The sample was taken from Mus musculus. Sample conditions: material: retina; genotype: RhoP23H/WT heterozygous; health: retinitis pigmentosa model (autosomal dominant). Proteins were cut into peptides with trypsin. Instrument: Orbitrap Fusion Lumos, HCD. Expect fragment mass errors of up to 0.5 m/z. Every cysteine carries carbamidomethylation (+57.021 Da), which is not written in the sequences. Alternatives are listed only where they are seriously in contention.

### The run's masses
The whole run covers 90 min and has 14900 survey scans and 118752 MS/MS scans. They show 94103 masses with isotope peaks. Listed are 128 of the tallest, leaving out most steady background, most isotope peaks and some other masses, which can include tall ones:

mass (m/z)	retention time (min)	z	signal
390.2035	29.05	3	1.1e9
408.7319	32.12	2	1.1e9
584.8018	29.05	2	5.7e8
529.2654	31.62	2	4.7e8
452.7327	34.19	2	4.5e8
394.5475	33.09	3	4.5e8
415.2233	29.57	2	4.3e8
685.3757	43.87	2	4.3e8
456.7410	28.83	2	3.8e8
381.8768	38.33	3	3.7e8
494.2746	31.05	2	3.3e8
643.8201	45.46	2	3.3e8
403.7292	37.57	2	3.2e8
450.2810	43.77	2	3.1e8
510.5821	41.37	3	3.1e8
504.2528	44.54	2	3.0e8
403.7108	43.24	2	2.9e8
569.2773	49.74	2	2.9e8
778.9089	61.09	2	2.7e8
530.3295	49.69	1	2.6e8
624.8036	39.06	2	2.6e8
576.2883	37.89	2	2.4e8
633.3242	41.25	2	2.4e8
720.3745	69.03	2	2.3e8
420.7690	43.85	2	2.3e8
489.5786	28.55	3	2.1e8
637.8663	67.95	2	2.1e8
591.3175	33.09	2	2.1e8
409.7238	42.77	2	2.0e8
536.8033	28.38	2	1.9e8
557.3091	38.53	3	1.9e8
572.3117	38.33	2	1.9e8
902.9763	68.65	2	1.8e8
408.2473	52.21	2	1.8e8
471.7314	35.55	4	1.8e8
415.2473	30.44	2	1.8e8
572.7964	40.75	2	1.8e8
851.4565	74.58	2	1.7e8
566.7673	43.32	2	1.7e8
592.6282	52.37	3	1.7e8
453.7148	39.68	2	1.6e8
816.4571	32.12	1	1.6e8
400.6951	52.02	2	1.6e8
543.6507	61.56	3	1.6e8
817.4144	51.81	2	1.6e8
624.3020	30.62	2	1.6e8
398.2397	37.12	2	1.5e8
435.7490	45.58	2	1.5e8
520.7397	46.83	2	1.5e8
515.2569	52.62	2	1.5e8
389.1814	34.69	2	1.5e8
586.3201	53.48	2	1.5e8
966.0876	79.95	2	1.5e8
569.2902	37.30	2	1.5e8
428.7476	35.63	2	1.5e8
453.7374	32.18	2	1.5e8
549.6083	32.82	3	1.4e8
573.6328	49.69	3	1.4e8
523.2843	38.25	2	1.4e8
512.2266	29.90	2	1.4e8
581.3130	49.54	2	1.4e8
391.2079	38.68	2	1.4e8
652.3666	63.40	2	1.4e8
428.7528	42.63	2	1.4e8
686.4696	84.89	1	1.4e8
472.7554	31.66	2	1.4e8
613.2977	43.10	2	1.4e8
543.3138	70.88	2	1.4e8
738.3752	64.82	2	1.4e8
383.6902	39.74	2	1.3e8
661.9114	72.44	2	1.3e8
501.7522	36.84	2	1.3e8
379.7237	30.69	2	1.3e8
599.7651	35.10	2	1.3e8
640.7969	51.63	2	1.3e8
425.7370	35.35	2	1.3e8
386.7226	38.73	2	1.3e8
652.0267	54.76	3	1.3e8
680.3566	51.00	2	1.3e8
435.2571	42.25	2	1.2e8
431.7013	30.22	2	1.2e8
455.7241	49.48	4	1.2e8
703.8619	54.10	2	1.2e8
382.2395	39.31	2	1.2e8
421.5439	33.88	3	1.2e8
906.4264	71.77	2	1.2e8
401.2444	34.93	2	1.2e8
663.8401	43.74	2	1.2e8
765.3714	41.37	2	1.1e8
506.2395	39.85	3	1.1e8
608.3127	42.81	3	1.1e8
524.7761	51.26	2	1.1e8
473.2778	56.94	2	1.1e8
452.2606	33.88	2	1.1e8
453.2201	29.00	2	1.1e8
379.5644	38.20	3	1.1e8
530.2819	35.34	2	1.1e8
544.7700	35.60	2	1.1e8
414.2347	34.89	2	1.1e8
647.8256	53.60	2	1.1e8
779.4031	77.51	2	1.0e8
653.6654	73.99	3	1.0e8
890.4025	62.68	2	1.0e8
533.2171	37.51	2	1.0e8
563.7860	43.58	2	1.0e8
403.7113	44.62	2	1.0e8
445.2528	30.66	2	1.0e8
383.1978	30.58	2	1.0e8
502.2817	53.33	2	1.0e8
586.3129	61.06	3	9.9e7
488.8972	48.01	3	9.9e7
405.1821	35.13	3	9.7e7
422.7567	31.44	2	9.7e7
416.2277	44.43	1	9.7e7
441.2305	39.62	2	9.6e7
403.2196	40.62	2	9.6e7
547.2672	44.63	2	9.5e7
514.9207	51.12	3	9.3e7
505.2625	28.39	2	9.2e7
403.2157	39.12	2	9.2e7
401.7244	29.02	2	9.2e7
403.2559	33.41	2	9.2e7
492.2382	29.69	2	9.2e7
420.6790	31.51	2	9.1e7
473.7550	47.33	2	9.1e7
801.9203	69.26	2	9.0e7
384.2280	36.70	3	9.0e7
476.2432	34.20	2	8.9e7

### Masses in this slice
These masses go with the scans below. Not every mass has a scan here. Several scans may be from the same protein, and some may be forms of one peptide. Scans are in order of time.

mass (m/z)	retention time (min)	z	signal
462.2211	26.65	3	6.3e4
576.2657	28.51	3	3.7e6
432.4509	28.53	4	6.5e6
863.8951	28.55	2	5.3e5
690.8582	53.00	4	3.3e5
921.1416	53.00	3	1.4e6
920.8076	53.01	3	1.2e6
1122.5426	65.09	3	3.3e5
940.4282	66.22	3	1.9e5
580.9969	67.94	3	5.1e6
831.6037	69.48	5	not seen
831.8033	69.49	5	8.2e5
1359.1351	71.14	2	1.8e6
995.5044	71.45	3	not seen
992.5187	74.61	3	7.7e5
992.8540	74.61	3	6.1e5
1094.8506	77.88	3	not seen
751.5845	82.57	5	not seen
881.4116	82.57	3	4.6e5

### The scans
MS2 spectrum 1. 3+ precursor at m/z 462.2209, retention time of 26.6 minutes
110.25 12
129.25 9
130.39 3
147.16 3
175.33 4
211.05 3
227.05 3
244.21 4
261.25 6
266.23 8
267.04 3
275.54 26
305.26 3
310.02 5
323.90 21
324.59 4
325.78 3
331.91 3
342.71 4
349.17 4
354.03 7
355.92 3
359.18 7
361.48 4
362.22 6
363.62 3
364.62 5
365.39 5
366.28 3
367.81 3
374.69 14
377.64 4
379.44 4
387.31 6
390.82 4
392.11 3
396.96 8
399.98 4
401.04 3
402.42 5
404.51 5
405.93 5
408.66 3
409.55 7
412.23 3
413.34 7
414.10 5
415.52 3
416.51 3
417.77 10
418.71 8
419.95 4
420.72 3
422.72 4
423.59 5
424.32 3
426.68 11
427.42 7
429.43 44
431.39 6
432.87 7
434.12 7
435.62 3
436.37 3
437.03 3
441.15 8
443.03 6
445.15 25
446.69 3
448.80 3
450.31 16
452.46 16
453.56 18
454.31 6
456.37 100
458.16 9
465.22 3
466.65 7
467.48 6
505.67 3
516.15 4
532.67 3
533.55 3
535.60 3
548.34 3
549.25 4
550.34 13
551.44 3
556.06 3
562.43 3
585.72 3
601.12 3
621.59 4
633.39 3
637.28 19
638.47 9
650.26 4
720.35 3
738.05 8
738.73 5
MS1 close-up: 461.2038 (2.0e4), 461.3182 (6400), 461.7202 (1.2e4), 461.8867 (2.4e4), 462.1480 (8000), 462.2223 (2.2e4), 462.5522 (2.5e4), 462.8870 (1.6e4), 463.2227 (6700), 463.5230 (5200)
Best hit: HKGEPPTSSCQR isolated at M+1
Confidence in the match: 98%
Not ruled out: none
From: G patch domain-containing protein 8 (Gpatch8, A2A6A1)
Fragment assignments:
110.25 immonium H
266.23 b2
275.54 b5 2+ or y4 2+
323.90 b6 2+
417.77 b8 2+
445.15 y3-H2O
452.46 b4 or b9-H2O 2+
456.37 prec-H2O 3+
549.25 b5
550.34 y4
551.44 y4 isotope
637.28 y5
638.47 y5 isotope

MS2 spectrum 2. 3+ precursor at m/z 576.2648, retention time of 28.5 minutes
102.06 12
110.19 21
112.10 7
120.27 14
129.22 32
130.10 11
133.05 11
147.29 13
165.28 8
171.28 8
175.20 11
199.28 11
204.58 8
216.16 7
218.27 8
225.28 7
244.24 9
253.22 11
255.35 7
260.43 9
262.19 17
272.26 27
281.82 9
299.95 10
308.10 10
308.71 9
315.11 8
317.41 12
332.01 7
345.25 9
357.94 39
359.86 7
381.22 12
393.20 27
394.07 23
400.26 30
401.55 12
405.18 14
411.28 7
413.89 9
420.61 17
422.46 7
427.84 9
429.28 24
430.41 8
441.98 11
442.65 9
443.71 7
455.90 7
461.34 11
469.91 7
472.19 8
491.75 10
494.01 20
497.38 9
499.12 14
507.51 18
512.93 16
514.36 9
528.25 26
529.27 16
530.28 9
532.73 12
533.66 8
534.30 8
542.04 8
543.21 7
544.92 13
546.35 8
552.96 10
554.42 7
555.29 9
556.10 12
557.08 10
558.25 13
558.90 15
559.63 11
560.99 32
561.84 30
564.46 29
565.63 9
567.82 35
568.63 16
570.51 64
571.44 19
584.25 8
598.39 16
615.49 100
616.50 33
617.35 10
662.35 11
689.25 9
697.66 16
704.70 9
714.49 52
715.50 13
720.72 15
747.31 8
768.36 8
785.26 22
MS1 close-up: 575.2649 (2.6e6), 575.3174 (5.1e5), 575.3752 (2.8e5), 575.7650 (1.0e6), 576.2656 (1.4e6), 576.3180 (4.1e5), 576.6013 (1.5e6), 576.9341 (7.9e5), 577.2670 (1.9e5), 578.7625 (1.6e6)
Best hit: CEDHQDVEVSQKPR
Confidence in the match: 99%
Not ruled out: none
From: LBH domain containing 1 (Lbhd1, A0A087WPA0)
Fragment assignments:
110.19 immonium H
133.05 a1
175.20 y1
272.26 y2
357.94 y6 2+
393.20 b6 2+
400.26 y3
405.18 b3
422.46 y7 2+
442.65 b7 2+
507.51 b8 2+
570.51 prec-H2O 3+
598.39 y5-NH3
615.49 y5
616.50 y5 isotope
714.49 y6
715.50 y6 isotope
785.26 b6

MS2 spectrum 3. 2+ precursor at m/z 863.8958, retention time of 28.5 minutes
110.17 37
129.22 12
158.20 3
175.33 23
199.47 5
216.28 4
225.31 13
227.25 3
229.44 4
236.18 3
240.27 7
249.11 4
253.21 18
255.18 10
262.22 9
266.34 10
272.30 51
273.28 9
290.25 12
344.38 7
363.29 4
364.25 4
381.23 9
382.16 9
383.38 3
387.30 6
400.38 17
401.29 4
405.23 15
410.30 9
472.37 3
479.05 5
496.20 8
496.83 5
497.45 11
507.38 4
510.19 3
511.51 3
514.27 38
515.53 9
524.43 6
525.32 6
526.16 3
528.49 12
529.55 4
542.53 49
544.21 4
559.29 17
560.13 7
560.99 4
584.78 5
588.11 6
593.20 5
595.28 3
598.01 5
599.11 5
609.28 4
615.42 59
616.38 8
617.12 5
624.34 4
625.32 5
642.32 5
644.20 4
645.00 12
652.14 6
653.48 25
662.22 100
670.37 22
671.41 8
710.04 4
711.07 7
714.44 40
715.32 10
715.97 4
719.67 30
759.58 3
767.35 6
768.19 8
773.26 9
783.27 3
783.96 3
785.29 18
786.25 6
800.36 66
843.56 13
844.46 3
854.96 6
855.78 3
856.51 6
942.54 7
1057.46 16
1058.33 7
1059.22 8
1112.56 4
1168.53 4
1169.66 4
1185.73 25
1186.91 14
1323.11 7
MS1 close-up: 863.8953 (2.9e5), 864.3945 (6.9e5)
Same neutral mass as scan 2, at another charge and at about the same time. The peaks in common include scan 2's b3, b6, y1, y2, y3, y5 and y6.
Best hit: CEDHQDVEVSQKPR
Confidence in the match: 99%
Not ruled out: none
From: LBH domain containing 1 (Lbhd1, A0A087WPA0)
Fragment assignments:
110.17 immonium H
158.20 y1-NH3
175.33 y1
255.18 y2-NH3
262.22 a2
272.30 y2
290.25 b2
387.30 b3-H2O
400.38 y3
401.29 y3 isotope
405.23 b3
514.27 a4
528.49 y4
615.42 y5
616.38 y5 isotope
642.32 a5
662.22 y11 2+
670.37 b5
671.41 b5 isotope
714.44 y6
715.32 y6 isotope
719.67 y12 2+
767.35 b6-H2O
768.19 b6-NH3 or b13-H2O 2+
783.96 y13 2+
785.29 b6
786.25 b6 isotope
843.56 y7
844.46 y7 isotope
854.96 prec-H2O 2+
1112.56 b9
1185.73 y10
1186.91 y10 isotope

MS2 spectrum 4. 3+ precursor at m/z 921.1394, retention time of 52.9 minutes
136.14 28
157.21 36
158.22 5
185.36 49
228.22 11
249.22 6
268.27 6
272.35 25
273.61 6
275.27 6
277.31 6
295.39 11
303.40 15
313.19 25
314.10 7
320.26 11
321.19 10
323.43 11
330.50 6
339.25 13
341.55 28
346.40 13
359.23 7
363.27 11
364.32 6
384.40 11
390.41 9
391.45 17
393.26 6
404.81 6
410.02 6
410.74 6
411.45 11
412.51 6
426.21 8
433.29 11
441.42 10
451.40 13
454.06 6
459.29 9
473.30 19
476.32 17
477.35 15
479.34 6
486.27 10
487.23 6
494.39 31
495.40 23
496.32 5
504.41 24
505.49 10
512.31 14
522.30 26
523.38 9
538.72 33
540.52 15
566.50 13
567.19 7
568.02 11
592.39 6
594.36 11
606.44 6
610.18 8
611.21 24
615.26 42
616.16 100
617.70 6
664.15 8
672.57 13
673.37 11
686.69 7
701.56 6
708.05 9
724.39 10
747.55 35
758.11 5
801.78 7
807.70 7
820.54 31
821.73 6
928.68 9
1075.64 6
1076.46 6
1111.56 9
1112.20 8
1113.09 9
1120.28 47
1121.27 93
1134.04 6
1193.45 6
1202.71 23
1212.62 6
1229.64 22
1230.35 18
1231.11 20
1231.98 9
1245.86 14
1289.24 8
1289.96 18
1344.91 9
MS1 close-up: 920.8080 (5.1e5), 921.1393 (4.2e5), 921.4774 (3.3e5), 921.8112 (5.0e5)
Best hit: LASSYPSQAGVALTANPGPSAPLHSNPR isolated at M+1
Confidence in the match: 45%
Not ruled out: LASSYPSQ[Deamidated]AGVALTANPGPSAPLHSNPR 30%; LASSYPSQAGVALTAN[Deamidated]PGPSAPLHSNPR 5%; none of these 20%
From: Isoform 2 of C-terminal-binding protein 2 (Ctbp2, P56546-2), if the peptide is right
Fragment assignments under the best match:
136.14 immonium Y
157.21 a2 or y1-H2O
185.36 b2
272.35 y2 or b3
359.23 b4
473.30 y4
494.39 a5
504.41 b5-H2O
505.49 b5-H2O isotope
522.30 b5
523.38 b5 isotope
538.72 y10 2+
592.39 y5-H2O
610.18 y5
615.26 y12 2+
672.57 y13 2+
708.05 y14 2+
747.55 y23 3+
820.54 y7
821.73 y7 isotope
928.68 y19 2+
1075.64 y10
1120.28 y23 2+
1212.62 y12-NH3
1229.64 y12

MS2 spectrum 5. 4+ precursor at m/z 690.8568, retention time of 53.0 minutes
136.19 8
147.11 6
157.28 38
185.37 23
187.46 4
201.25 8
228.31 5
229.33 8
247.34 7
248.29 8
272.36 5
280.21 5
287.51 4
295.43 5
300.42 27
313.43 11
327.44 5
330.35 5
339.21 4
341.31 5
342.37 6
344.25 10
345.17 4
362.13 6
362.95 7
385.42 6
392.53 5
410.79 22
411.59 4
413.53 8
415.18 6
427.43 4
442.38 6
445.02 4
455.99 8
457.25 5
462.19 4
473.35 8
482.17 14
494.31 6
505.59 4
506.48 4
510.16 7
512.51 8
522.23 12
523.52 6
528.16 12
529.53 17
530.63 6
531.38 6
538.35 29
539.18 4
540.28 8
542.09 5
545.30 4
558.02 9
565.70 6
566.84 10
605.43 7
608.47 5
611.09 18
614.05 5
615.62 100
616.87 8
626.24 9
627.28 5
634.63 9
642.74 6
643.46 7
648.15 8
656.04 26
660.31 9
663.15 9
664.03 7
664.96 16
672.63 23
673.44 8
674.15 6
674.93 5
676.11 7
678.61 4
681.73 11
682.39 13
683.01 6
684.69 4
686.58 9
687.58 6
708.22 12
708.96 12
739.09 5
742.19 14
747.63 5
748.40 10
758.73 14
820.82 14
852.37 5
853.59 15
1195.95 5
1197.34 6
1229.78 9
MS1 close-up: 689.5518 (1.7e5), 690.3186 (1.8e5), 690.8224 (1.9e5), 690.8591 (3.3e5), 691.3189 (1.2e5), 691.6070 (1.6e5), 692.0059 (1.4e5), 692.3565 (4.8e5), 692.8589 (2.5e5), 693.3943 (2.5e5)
Best hit: LASSYPSQAGVALTANPGPSAPLHSNPR
Confidence in the match: 99%
Not ruled out: none
From: Isoform 2 of C-terminal-binding protein 2 (Ctbp2, P56546-2)
Fragment assignments:
136.19 immonium Y
157.28 a2 or y1-H2O
185.37 b2
473.35 y4
615.62 y12 2+
664.96 b14-H2O 2+
672.63 y13 2+
686.58 prec-H2O 4+
708.22 y14 2+
758.73 y15 2+
820.82 y7
1229.78 y12

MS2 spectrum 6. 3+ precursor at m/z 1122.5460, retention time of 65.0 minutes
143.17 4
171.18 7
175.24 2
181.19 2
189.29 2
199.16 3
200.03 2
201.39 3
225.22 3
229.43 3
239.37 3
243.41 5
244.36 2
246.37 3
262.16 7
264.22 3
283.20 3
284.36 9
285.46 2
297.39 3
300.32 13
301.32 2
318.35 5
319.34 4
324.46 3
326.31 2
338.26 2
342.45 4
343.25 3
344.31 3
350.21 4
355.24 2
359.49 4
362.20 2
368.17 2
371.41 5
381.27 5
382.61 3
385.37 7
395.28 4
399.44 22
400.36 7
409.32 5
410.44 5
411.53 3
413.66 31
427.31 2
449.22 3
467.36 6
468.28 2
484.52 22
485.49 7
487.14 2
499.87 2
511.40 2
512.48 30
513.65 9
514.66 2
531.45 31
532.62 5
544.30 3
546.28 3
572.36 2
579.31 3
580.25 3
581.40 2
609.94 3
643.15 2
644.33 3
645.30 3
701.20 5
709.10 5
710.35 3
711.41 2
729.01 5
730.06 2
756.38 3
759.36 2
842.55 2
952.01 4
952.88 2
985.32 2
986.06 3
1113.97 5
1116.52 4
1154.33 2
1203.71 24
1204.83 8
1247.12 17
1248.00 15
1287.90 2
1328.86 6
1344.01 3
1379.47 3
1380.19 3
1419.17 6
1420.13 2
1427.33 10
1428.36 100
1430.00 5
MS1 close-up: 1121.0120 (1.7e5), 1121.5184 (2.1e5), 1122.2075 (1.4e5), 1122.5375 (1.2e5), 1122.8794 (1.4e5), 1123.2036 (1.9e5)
Best hit: LGIEVPTYSPNSSQVYN[Deamidated]DICERPVDSTPAR
Confidence in the match: 25%
Not ruled out: LGIEVPTYSPN[Deamidated]SSQVYNDICERPVDSTPAR 25%; LGIEVPTYSPNSSQ[Deamidated]VYNDICERPVDSTPAR 25%; LGIEVPTYSPNSSQVYNDICERPVDSTPAR isolated at M+1 5%; none of these 20%
From: Isoform 2 of C-terminal-binding protein 2 (Ctbp2, P56546-2), if the peptide is right
Fragment assignments under the best match:
171.18 b2
175.24 y1
246.37 y2
284.36 b3
484.52 a5
499.87 y9 2+
512.48 b5
513.65 b5 isotope
531.45 y5
532.62 y5 isotope
842.55 y8
1203.71 y21 2+
1247.12 y22 2+
1379.47 y24 2+

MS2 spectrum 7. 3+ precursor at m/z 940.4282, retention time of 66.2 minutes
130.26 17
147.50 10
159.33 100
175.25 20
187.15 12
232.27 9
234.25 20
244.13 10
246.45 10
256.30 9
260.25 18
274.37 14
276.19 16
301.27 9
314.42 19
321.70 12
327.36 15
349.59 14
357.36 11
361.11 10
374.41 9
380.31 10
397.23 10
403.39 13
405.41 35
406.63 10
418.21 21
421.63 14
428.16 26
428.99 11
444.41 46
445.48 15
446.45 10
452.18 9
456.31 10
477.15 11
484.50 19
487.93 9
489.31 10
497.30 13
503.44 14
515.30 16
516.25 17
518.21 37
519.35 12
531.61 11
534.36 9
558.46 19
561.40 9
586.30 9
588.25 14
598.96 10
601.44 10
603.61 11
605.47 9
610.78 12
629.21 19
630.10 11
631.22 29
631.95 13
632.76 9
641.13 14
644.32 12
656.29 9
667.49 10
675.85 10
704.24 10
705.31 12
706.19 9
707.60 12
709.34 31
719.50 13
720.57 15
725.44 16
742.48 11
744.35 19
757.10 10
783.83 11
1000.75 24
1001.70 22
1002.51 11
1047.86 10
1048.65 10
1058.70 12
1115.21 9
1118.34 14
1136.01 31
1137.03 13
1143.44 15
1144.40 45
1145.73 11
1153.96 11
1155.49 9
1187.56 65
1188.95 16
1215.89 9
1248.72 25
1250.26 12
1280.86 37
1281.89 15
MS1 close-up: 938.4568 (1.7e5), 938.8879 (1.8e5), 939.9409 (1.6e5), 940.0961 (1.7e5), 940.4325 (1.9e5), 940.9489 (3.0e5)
Best hit: DGSWSGDNPDSPWHPESPQLANPLSK isolated at M+1
Confidence in the match: 75%
Not ruled out: DGSWSGDN[Deamidated]PDSPWHPESPQLANPLSK 10%; none of these 15%
From: LBH domain containing 1 (Lbhd1, A0A087WPA0)
Fragment assignments under the best match:
159.33 immonium W
234.25 y2
260.25 b3
444.41 y4
445.48 y4 isotope
484.50 y9 2+
515.30 b5-H2O
558.46 y5
641.13 y12 2+
705.31 b7
709.34 y13 2+
742.48 y7
1000.75 y18 2+
1115.21 y20 2+
1280.86 y12
1281.89 y12 isotope

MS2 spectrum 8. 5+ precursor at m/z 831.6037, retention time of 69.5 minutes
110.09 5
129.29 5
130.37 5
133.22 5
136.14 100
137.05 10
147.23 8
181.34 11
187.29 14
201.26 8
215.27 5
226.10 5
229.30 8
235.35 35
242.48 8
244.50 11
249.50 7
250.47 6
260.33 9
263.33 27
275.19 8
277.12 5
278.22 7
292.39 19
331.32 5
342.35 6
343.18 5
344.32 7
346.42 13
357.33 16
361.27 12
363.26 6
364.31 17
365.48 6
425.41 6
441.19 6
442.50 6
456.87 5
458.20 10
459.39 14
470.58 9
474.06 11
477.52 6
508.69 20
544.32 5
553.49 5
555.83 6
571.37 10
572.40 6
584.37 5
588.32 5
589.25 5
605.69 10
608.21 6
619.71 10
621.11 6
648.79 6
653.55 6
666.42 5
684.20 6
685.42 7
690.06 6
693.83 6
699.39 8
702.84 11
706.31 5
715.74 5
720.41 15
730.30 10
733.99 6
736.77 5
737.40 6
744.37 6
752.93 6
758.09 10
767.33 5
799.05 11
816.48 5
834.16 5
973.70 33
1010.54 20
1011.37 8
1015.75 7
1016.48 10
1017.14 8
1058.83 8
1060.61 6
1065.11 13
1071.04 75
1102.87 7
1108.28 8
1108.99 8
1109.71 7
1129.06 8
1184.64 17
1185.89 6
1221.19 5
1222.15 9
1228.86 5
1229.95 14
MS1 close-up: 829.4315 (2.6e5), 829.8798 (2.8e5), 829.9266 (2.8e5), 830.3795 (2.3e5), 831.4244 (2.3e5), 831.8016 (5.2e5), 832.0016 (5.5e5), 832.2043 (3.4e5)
Best hit: VYTLQDLLYQSDCVSLHCNLNEHNHHLINDFTIK
Confidence in the match: 99%
Not ruled out: none
From: Isoform 2 of C-terminal-binding protein 2 (Ctbp2, P56546-2) (or a close relative)
Fragment assignments:
110.09 immonium H
136.14 immonium Y
147.23 y1
181.34 y3 2+
235.35 a2
260.33 y2
263.33 b2
344.32 y3-NH3
346.42 b3-H2O
361.27 y3
364.31 b3
365.48 b3 isotope
459.39 b4-H2O
477.52 b4
619.71 y10 2+ or b10 2+
737.40 y6
816.48 b7-NH3
1108.28 y27 3+
1109.71 b9
1228.86 y20 2+

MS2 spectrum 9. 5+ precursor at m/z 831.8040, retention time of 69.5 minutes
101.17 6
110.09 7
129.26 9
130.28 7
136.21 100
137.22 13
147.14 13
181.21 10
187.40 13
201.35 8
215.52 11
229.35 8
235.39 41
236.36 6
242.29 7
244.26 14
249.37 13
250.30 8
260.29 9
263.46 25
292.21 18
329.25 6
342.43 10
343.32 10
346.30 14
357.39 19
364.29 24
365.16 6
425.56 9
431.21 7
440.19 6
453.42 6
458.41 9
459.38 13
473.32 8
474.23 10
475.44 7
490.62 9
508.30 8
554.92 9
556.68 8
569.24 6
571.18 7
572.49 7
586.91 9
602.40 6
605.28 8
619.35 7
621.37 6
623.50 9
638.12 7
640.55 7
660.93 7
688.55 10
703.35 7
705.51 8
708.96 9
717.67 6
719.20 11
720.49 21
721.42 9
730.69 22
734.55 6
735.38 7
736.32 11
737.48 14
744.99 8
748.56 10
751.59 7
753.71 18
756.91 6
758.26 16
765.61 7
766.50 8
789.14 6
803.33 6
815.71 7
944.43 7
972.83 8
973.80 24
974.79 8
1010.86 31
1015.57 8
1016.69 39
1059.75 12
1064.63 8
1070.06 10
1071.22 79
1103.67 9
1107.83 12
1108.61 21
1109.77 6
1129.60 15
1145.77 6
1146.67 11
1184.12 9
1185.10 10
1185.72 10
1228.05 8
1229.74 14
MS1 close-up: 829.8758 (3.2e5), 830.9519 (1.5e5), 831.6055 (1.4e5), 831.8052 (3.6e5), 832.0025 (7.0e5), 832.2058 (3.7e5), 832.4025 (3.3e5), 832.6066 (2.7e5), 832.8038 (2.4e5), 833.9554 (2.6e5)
Best hit: VYTLQDLLYQSDCVSLHCNLNEHNHHLINDFTIK isolated at M+1
Confidence in the match: 80%
Not ruled out: VYTLQDLLYQ[Deamidated]SDCVSLHCNLNEHNHHLINDFTIK 5%; none of these 15%
From: Isoform 2 of C-terminal-binding protein 2 (Ctbp2, P56546-2) (or a close relative)
Fragment assignments under the best match:
110.09 immonium H
136.21 immonium Y
147.14 y1
181.21 y3 2+
235.39 a2
242.29 y2-H2O
260.29 y2
346.30 b3-H2O
364.29 b3
365.16 b3 isotope
459.38 b4-H2O
508.30 y4
623.50 y5
703.35 b6-NH3
720.49 b6
721.42 b6 isotope
737.48 y6
744.99 y12 2+
1146.67 b19-H2O 2+
1185.10 y19 2+

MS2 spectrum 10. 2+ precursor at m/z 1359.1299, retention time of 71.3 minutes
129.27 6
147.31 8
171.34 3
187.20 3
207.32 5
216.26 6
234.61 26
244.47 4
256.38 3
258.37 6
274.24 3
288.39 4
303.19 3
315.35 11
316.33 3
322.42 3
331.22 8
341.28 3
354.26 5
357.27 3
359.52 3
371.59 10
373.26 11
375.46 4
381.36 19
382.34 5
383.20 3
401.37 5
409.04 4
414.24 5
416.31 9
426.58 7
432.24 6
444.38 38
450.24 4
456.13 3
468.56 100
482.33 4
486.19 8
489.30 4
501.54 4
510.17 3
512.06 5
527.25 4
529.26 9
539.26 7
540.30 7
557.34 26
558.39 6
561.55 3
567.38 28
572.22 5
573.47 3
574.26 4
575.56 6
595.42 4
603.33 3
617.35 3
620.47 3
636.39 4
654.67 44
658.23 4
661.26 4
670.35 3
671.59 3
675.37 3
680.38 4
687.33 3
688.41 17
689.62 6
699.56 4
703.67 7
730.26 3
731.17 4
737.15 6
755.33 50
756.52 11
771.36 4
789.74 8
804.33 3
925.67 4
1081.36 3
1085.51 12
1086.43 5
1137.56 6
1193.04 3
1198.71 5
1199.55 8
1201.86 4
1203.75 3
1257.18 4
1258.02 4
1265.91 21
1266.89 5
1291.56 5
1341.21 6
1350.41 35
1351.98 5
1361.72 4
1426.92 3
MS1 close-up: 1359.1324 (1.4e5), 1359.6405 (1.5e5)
Best hit: ADQELMTYSHDN[Deamidated]IICGITSVSFSK
Confidence in the match: 90%
Not ruled out: none
From: Guanine nucleotide-binding protein G(I)/G(S)/G(T) subunit beta-1 (Gnb1, P62874)
Fragment assignments:
129.27 y1-H2O
147.31 y1
187.20 b2
216.26 y2-H2O
234.61 y2
315.35 b3
381.36 y3
382.34 y3 isotope
416.31 a4
444.38 b4
468.56 y4
529.26 a5
557.34 b5
558.39 b5 isotope
567.38 y5
654.67 y6
670.35 b6-H2O
688.41 b6
755.33 y7
756.52 y7 isotope
925.67 y9
1085.51 y10
1086.43 y10 isotope
1198.71 y11
1291.56 b11
1350.41 prec-H2O 2+
1426.92 y13

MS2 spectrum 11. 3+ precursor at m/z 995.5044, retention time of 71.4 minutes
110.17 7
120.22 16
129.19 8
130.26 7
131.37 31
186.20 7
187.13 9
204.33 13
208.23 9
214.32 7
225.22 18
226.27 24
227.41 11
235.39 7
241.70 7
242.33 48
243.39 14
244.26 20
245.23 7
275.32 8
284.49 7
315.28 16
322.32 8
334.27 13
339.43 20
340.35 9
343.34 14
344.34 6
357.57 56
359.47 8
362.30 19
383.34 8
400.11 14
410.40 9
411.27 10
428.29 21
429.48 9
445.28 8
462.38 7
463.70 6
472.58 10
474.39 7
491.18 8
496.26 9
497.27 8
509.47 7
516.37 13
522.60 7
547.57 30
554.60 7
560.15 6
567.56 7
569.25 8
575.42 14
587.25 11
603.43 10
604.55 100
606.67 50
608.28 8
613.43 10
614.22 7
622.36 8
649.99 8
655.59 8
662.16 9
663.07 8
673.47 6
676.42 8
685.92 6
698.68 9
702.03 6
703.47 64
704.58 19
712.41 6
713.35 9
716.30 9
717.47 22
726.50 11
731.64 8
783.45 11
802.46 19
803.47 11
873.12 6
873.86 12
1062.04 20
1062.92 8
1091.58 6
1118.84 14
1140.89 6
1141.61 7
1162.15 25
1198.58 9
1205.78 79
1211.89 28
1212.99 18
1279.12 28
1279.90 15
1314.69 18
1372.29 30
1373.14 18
Best hit: LQDAFSSIGQSCHLDLPQ[Deamidated]IAVVGGQSAGK
Confidence in the match: 70%
Not ruled out: LQDAFSSIGQ[Deamidated]SCHLDLPQIAVVGGQSAGK 20%
The peaks do not settle the modification site.
From: Dynamin-2 (Dnm2, P39054)
Fragment assignments under the best match:
110.17 immonium H
120.22 immonium F
186.20 y2-H2O
204.33 y2
214.32 a2
225.22 b2-NH3
242.33 b2
275.32 y3
339.43 b3-H2O
357.57 b3
362.30 y4
410.40 b4-H2O
411.27 b4-NH3
428.29 b4
547.57 y6
575.42 b5
604.55 y7
703.47 y8
704.58 y8 isotope
731.64 b7-H2O
802.46 y9
803.47 y9 isotope
873.86 y10
1118.84 y22 2+
1162.15 y23 2+
1205.78 y24 2+
1314.69 y26 2+
1372.29 y27 2+

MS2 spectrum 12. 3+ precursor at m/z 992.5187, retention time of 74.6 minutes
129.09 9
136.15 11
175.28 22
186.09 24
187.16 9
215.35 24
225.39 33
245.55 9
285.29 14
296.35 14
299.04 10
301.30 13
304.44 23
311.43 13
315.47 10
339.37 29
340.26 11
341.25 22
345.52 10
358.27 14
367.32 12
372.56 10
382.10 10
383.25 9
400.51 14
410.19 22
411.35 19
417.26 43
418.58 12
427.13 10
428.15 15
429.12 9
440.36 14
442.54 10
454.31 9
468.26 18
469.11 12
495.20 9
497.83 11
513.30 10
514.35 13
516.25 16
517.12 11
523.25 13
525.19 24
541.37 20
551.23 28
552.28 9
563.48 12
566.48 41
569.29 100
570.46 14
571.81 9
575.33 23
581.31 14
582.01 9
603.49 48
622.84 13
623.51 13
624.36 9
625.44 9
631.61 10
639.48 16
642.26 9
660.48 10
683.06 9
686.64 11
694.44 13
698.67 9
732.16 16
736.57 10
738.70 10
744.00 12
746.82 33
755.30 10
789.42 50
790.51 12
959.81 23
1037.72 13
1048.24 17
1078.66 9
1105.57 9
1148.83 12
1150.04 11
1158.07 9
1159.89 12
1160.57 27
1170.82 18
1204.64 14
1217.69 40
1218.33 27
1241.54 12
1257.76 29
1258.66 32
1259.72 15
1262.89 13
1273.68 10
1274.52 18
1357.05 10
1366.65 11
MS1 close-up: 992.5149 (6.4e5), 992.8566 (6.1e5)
Best hit: SHNTEPGLVLTLGQGDVGQLGLGESVLER
Confidence in the match: 99%
Not ruled out: none
From: Regulator of chromosome condensation (Rcc1, Q8VE37)
Fragment assignments:
175.28 y1
225.39 b2
285.29 b5 2+
304.44 y2
339.37 b3
417.26 y3
440.36 b4
525.19 b10 2+
569.29 b5
570.46 b5 isotope
603.49 y5
660.48 b13 2+
736.57 y14 2+
789.42 y7
790.51 y7 isotope
959.81 y9
1037.72 b21 2+
1204.64 y24 2+
1257.76 y12
1262.89 b12
1357.05 y13

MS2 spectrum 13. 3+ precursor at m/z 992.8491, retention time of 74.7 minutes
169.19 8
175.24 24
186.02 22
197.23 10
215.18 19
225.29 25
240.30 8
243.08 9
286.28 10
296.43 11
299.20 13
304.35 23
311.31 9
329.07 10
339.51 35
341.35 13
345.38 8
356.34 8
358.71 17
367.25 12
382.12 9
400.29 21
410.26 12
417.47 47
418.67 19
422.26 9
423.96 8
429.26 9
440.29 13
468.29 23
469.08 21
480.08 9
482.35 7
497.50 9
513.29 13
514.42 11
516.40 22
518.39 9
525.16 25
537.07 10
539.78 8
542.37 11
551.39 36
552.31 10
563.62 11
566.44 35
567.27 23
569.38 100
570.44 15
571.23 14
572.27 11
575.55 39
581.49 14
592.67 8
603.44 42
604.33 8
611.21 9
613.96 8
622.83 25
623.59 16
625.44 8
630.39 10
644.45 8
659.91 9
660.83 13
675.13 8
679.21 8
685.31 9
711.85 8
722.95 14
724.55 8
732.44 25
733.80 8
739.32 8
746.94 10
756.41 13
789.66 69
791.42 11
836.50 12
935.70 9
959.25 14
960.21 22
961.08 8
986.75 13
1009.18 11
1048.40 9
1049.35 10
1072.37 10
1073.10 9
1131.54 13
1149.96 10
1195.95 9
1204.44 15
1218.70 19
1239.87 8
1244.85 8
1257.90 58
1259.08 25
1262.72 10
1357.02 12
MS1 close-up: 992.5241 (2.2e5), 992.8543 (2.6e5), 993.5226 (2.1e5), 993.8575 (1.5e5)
Best hit: SHNTEPGLVLTLGQGDVGQLGLGESVLER isolated at M+1
Confidence in the match: 55%
Not ruled out: SHNTEPGLVLTLGQ[Deamidated]GDVGQLGLGESVLER 25%; SHNTEPGLVLTLGQGDVGQ[Deamidated]LGLGESVLER 5%; none of these 15%
From: Regulator of chromosome condensation (Rcc1, Q8VE37)
Fragment assignments under the best match:
175.24 y1
197.23 a2
225.29 b2
286.28 y2-H2O
304.35 y2
311.31 a3
339.51 b3
417.47 y3
422.26 b4-H2O
440.29 b4
516.40 y4
525.16 b10 2+
537.07 y10 2+
551.39 b5-H2O
552.31 b5-H2O isotope
569.38 b5
570.44 b5 isotope
575.55 b11 2+
603.44 y5
604.33 y5 isotope
679.21 y13 2+
724.55 b14 2+
732.44 y6
789.66 y7
836.50 b8
935.70 b9
986.75 prec-H2O 3+
1009.18 b20 2+
1149.96 b11
1204.44 y24 2+
1239.87 y12-H2O
1244.85 b12-H2O
1257.90 y12
1259.08 y12 isotope
1262.72 b12
1357.02 y13

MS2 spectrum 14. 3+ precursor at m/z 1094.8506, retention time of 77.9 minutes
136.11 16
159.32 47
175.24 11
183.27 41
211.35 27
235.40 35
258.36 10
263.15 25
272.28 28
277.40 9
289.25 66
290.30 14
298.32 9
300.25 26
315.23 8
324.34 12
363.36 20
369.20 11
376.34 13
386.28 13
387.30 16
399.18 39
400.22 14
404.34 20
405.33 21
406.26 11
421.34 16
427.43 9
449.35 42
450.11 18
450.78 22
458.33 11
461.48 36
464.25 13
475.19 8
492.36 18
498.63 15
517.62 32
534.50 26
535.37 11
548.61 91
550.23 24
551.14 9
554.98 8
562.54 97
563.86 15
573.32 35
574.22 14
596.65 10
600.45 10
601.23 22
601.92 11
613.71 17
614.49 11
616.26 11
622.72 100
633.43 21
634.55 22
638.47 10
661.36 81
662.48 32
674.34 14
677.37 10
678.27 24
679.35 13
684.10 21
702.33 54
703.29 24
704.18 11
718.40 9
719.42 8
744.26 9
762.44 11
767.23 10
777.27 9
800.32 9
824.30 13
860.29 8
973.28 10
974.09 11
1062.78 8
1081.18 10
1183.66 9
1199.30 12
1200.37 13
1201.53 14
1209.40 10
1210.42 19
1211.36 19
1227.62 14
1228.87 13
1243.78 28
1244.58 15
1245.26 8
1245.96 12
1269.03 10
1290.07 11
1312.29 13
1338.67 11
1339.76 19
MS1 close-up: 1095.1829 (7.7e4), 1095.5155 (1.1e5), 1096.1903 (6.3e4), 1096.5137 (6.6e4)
Best hit: YVWLVYEQEQPLSCDEPILSNK[Carbamyl]SGDNR
Confidence in the match: 90%
Not ruled out: none
From: Phosphatidylethanolamine-binding protein 1 (Pebp1, P70296)
Fragment assignments:
159.32 immonium W
175.24 y1
235.40 a2
263.15 b2
272.28 y2-NH3
289.25 y2
386.28 y3-H2O
387.30 y3-NH3
404.34 y3
421.34 a3
449.35 b3
461.48 y4
517.62 y9 2+
548.61 y5
562.54 b4
622.72 y11 2+
661.36 b5
662.48 b5 isotope
973.28 y17 2+
1243.78 y11
1338.67 b10

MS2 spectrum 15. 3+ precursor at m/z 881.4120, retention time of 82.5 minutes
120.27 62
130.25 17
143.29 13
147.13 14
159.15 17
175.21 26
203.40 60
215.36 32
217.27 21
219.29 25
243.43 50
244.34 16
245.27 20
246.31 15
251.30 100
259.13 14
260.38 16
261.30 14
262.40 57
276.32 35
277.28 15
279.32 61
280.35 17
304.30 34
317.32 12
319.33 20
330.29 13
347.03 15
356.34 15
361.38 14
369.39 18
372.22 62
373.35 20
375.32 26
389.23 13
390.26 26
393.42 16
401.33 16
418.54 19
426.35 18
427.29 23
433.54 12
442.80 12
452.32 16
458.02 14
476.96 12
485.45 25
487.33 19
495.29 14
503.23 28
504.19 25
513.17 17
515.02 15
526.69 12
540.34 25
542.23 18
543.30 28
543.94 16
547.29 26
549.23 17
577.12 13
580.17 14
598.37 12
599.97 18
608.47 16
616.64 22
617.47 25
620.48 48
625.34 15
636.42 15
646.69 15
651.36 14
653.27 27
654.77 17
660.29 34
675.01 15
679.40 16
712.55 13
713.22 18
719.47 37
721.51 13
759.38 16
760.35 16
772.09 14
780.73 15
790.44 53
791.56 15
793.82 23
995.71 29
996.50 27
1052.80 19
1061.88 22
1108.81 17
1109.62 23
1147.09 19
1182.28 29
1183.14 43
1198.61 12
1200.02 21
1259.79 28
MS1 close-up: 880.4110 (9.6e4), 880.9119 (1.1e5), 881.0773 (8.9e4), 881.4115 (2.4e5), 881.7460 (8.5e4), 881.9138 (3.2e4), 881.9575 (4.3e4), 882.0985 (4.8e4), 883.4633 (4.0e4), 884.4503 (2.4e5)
Best hit: FMFNIADGGFTELHSLWQNEER isolated at M+1
Confidence in the match: 90%
Not ruled out: none
From: Chromodomain-helicase-DNA-binding protein 4 (Chd4, Q6PDQ2)
Fragment assignments:
120.27 immonium F
159.15 immonium W
175.21 y1
251.30 a2
279.32 b2
304.30 y2
426.35 b3
540.34 b4
547.29 y4
653.27 b5
1108.81 y19 2+
1182.28 y20 2+
1198.61 y9

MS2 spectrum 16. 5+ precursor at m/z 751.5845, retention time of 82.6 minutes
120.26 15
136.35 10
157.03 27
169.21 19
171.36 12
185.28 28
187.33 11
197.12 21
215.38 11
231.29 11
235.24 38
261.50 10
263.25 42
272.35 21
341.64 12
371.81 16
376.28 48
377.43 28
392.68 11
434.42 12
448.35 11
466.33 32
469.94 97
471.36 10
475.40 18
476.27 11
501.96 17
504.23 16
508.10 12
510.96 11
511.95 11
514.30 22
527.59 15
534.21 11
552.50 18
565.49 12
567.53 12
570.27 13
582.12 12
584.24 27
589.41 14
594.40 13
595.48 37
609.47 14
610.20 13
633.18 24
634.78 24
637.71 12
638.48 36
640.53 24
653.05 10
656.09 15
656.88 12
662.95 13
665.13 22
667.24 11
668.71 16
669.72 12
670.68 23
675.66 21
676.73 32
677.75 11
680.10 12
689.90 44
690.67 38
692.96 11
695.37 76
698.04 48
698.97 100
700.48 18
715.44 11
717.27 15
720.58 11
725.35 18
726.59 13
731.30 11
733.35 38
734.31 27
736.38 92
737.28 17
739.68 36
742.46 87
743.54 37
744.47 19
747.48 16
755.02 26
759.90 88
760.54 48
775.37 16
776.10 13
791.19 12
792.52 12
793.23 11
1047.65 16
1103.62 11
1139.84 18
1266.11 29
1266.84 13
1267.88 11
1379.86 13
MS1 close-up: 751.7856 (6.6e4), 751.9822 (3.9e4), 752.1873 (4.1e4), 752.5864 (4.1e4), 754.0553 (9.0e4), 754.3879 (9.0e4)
Best hit: DFLVGPHISLADLVAITELM[Oxidation]HPVGGGCPVFEGHPR
Confidence in the match: 90%
Not ruled out: none
From: Glutathione S-transferase theta-1 (Gstt1, Q64471)
Fragment assignments:
120.26 immonium F
235.24 a2
263.25 b2
272.35 y2
371.81 y6 2+
376.28 b3
448.35 y4-H2O
466.33 y4
469.94 y8 2+
475.40 b4
595.48 y5
689.90 b13 2+
736.38 y20 3+
739.68 b14 2+
742.46 y6
743.54 y6 isotope
759.90 y21 3+
1103.62 y20 2+

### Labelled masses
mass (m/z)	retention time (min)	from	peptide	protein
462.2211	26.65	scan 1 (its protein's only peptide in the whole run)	HKGEPPTSSCQR isolated at M+1	Gpatch8 (rests on one peptide)
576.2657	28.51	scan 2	CEDHQDVEVSQKPR	Lbhd1
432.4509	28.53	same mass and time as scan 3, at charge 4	CEDHQDVEVSQKPR	Lbhd1
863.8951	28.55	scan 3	CEDHQDVEVSQKPR	Lbhd1
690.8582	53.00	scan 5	LASSYPSQAGVALTANPGPSAPLHSNPR	Ctbp2
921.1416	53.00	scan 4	LASSYPSQAGVALTANPGPSAPLHSNPR isolated at M+1 (only a guess)	Ctbp2, if the peptide is right
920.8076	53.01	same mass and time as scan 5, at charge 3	LASSYPSQAGVALTANPGPSAPLHSNPR	Ctbp2
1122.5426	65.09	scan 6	LGIEVPTYSPNSSQVYN[Deamidated]DICERPVDSTPAR (only a guess)	Ctbp2, if the peptide is right
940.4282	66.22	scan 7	DGSWSGDNPDSPWHPESPQLANPLSK isolated at M+1 (modification uncertain)	Lbhd1
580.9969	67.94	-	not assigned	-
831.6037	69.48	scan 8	VYTLQDLLYQSDCVSLHCNLNEHNHHLINDFTIK	Ctbp2 (or a close relative)
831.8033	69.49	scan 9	VYTLQDLLYQSDCVSLHCNLNEHNHHLINDFTIK isolated at M+1 (modification uncertain)	Ctbp2 (or a close relative)
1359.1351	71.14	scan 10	ADQELMTYSHDN[Deamidated]IICGITSVSFSK	Gnb1
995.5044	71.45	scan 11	LQDAFSSIGQSCHLDLPQ[Deamidated]IAVVGGQSAGK (site uncertain)	Dnm2
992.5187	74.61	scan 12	SHNTEPGLVLTLGQGDVGQLGLGESVLER	Rcc1
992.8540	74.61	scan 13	SHNTEPGLVLTLGQGDVGQLGLGESVLER isolated at M+1 (modification uncertain)	Rcc1
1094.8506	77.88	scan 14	YVWLVYEQEQPLSCDEPILSNK[Carbamyl]SGDNR	Pebp1
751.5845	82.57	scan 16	DFLVGPHISLADLVAITELM[Oxidation]HPVGGGCPVFEGHPR	Gstt1
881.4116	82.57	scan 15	FMFNIADGGFTELHSLWQNEER isolated at M+1	Chd4

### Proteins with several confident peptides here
- Scans 2, 3 and 7: 2 peptides of LBH domain containing 1 (Lbhd1, A0A087WPA0). These scans cover residues 10-35 and 43-56 of its 259 residues.
- Scans 5, 8 and 9: 2 peptides of Isoform 2 of C-terminal-binding protein 2 (Ctbp2, P56546-2). These scans cover residues 452-479 and 769-802 of its 988 residues. 1 of the peptides could also come from a close relative. Scans 4 and 6 may belong here too.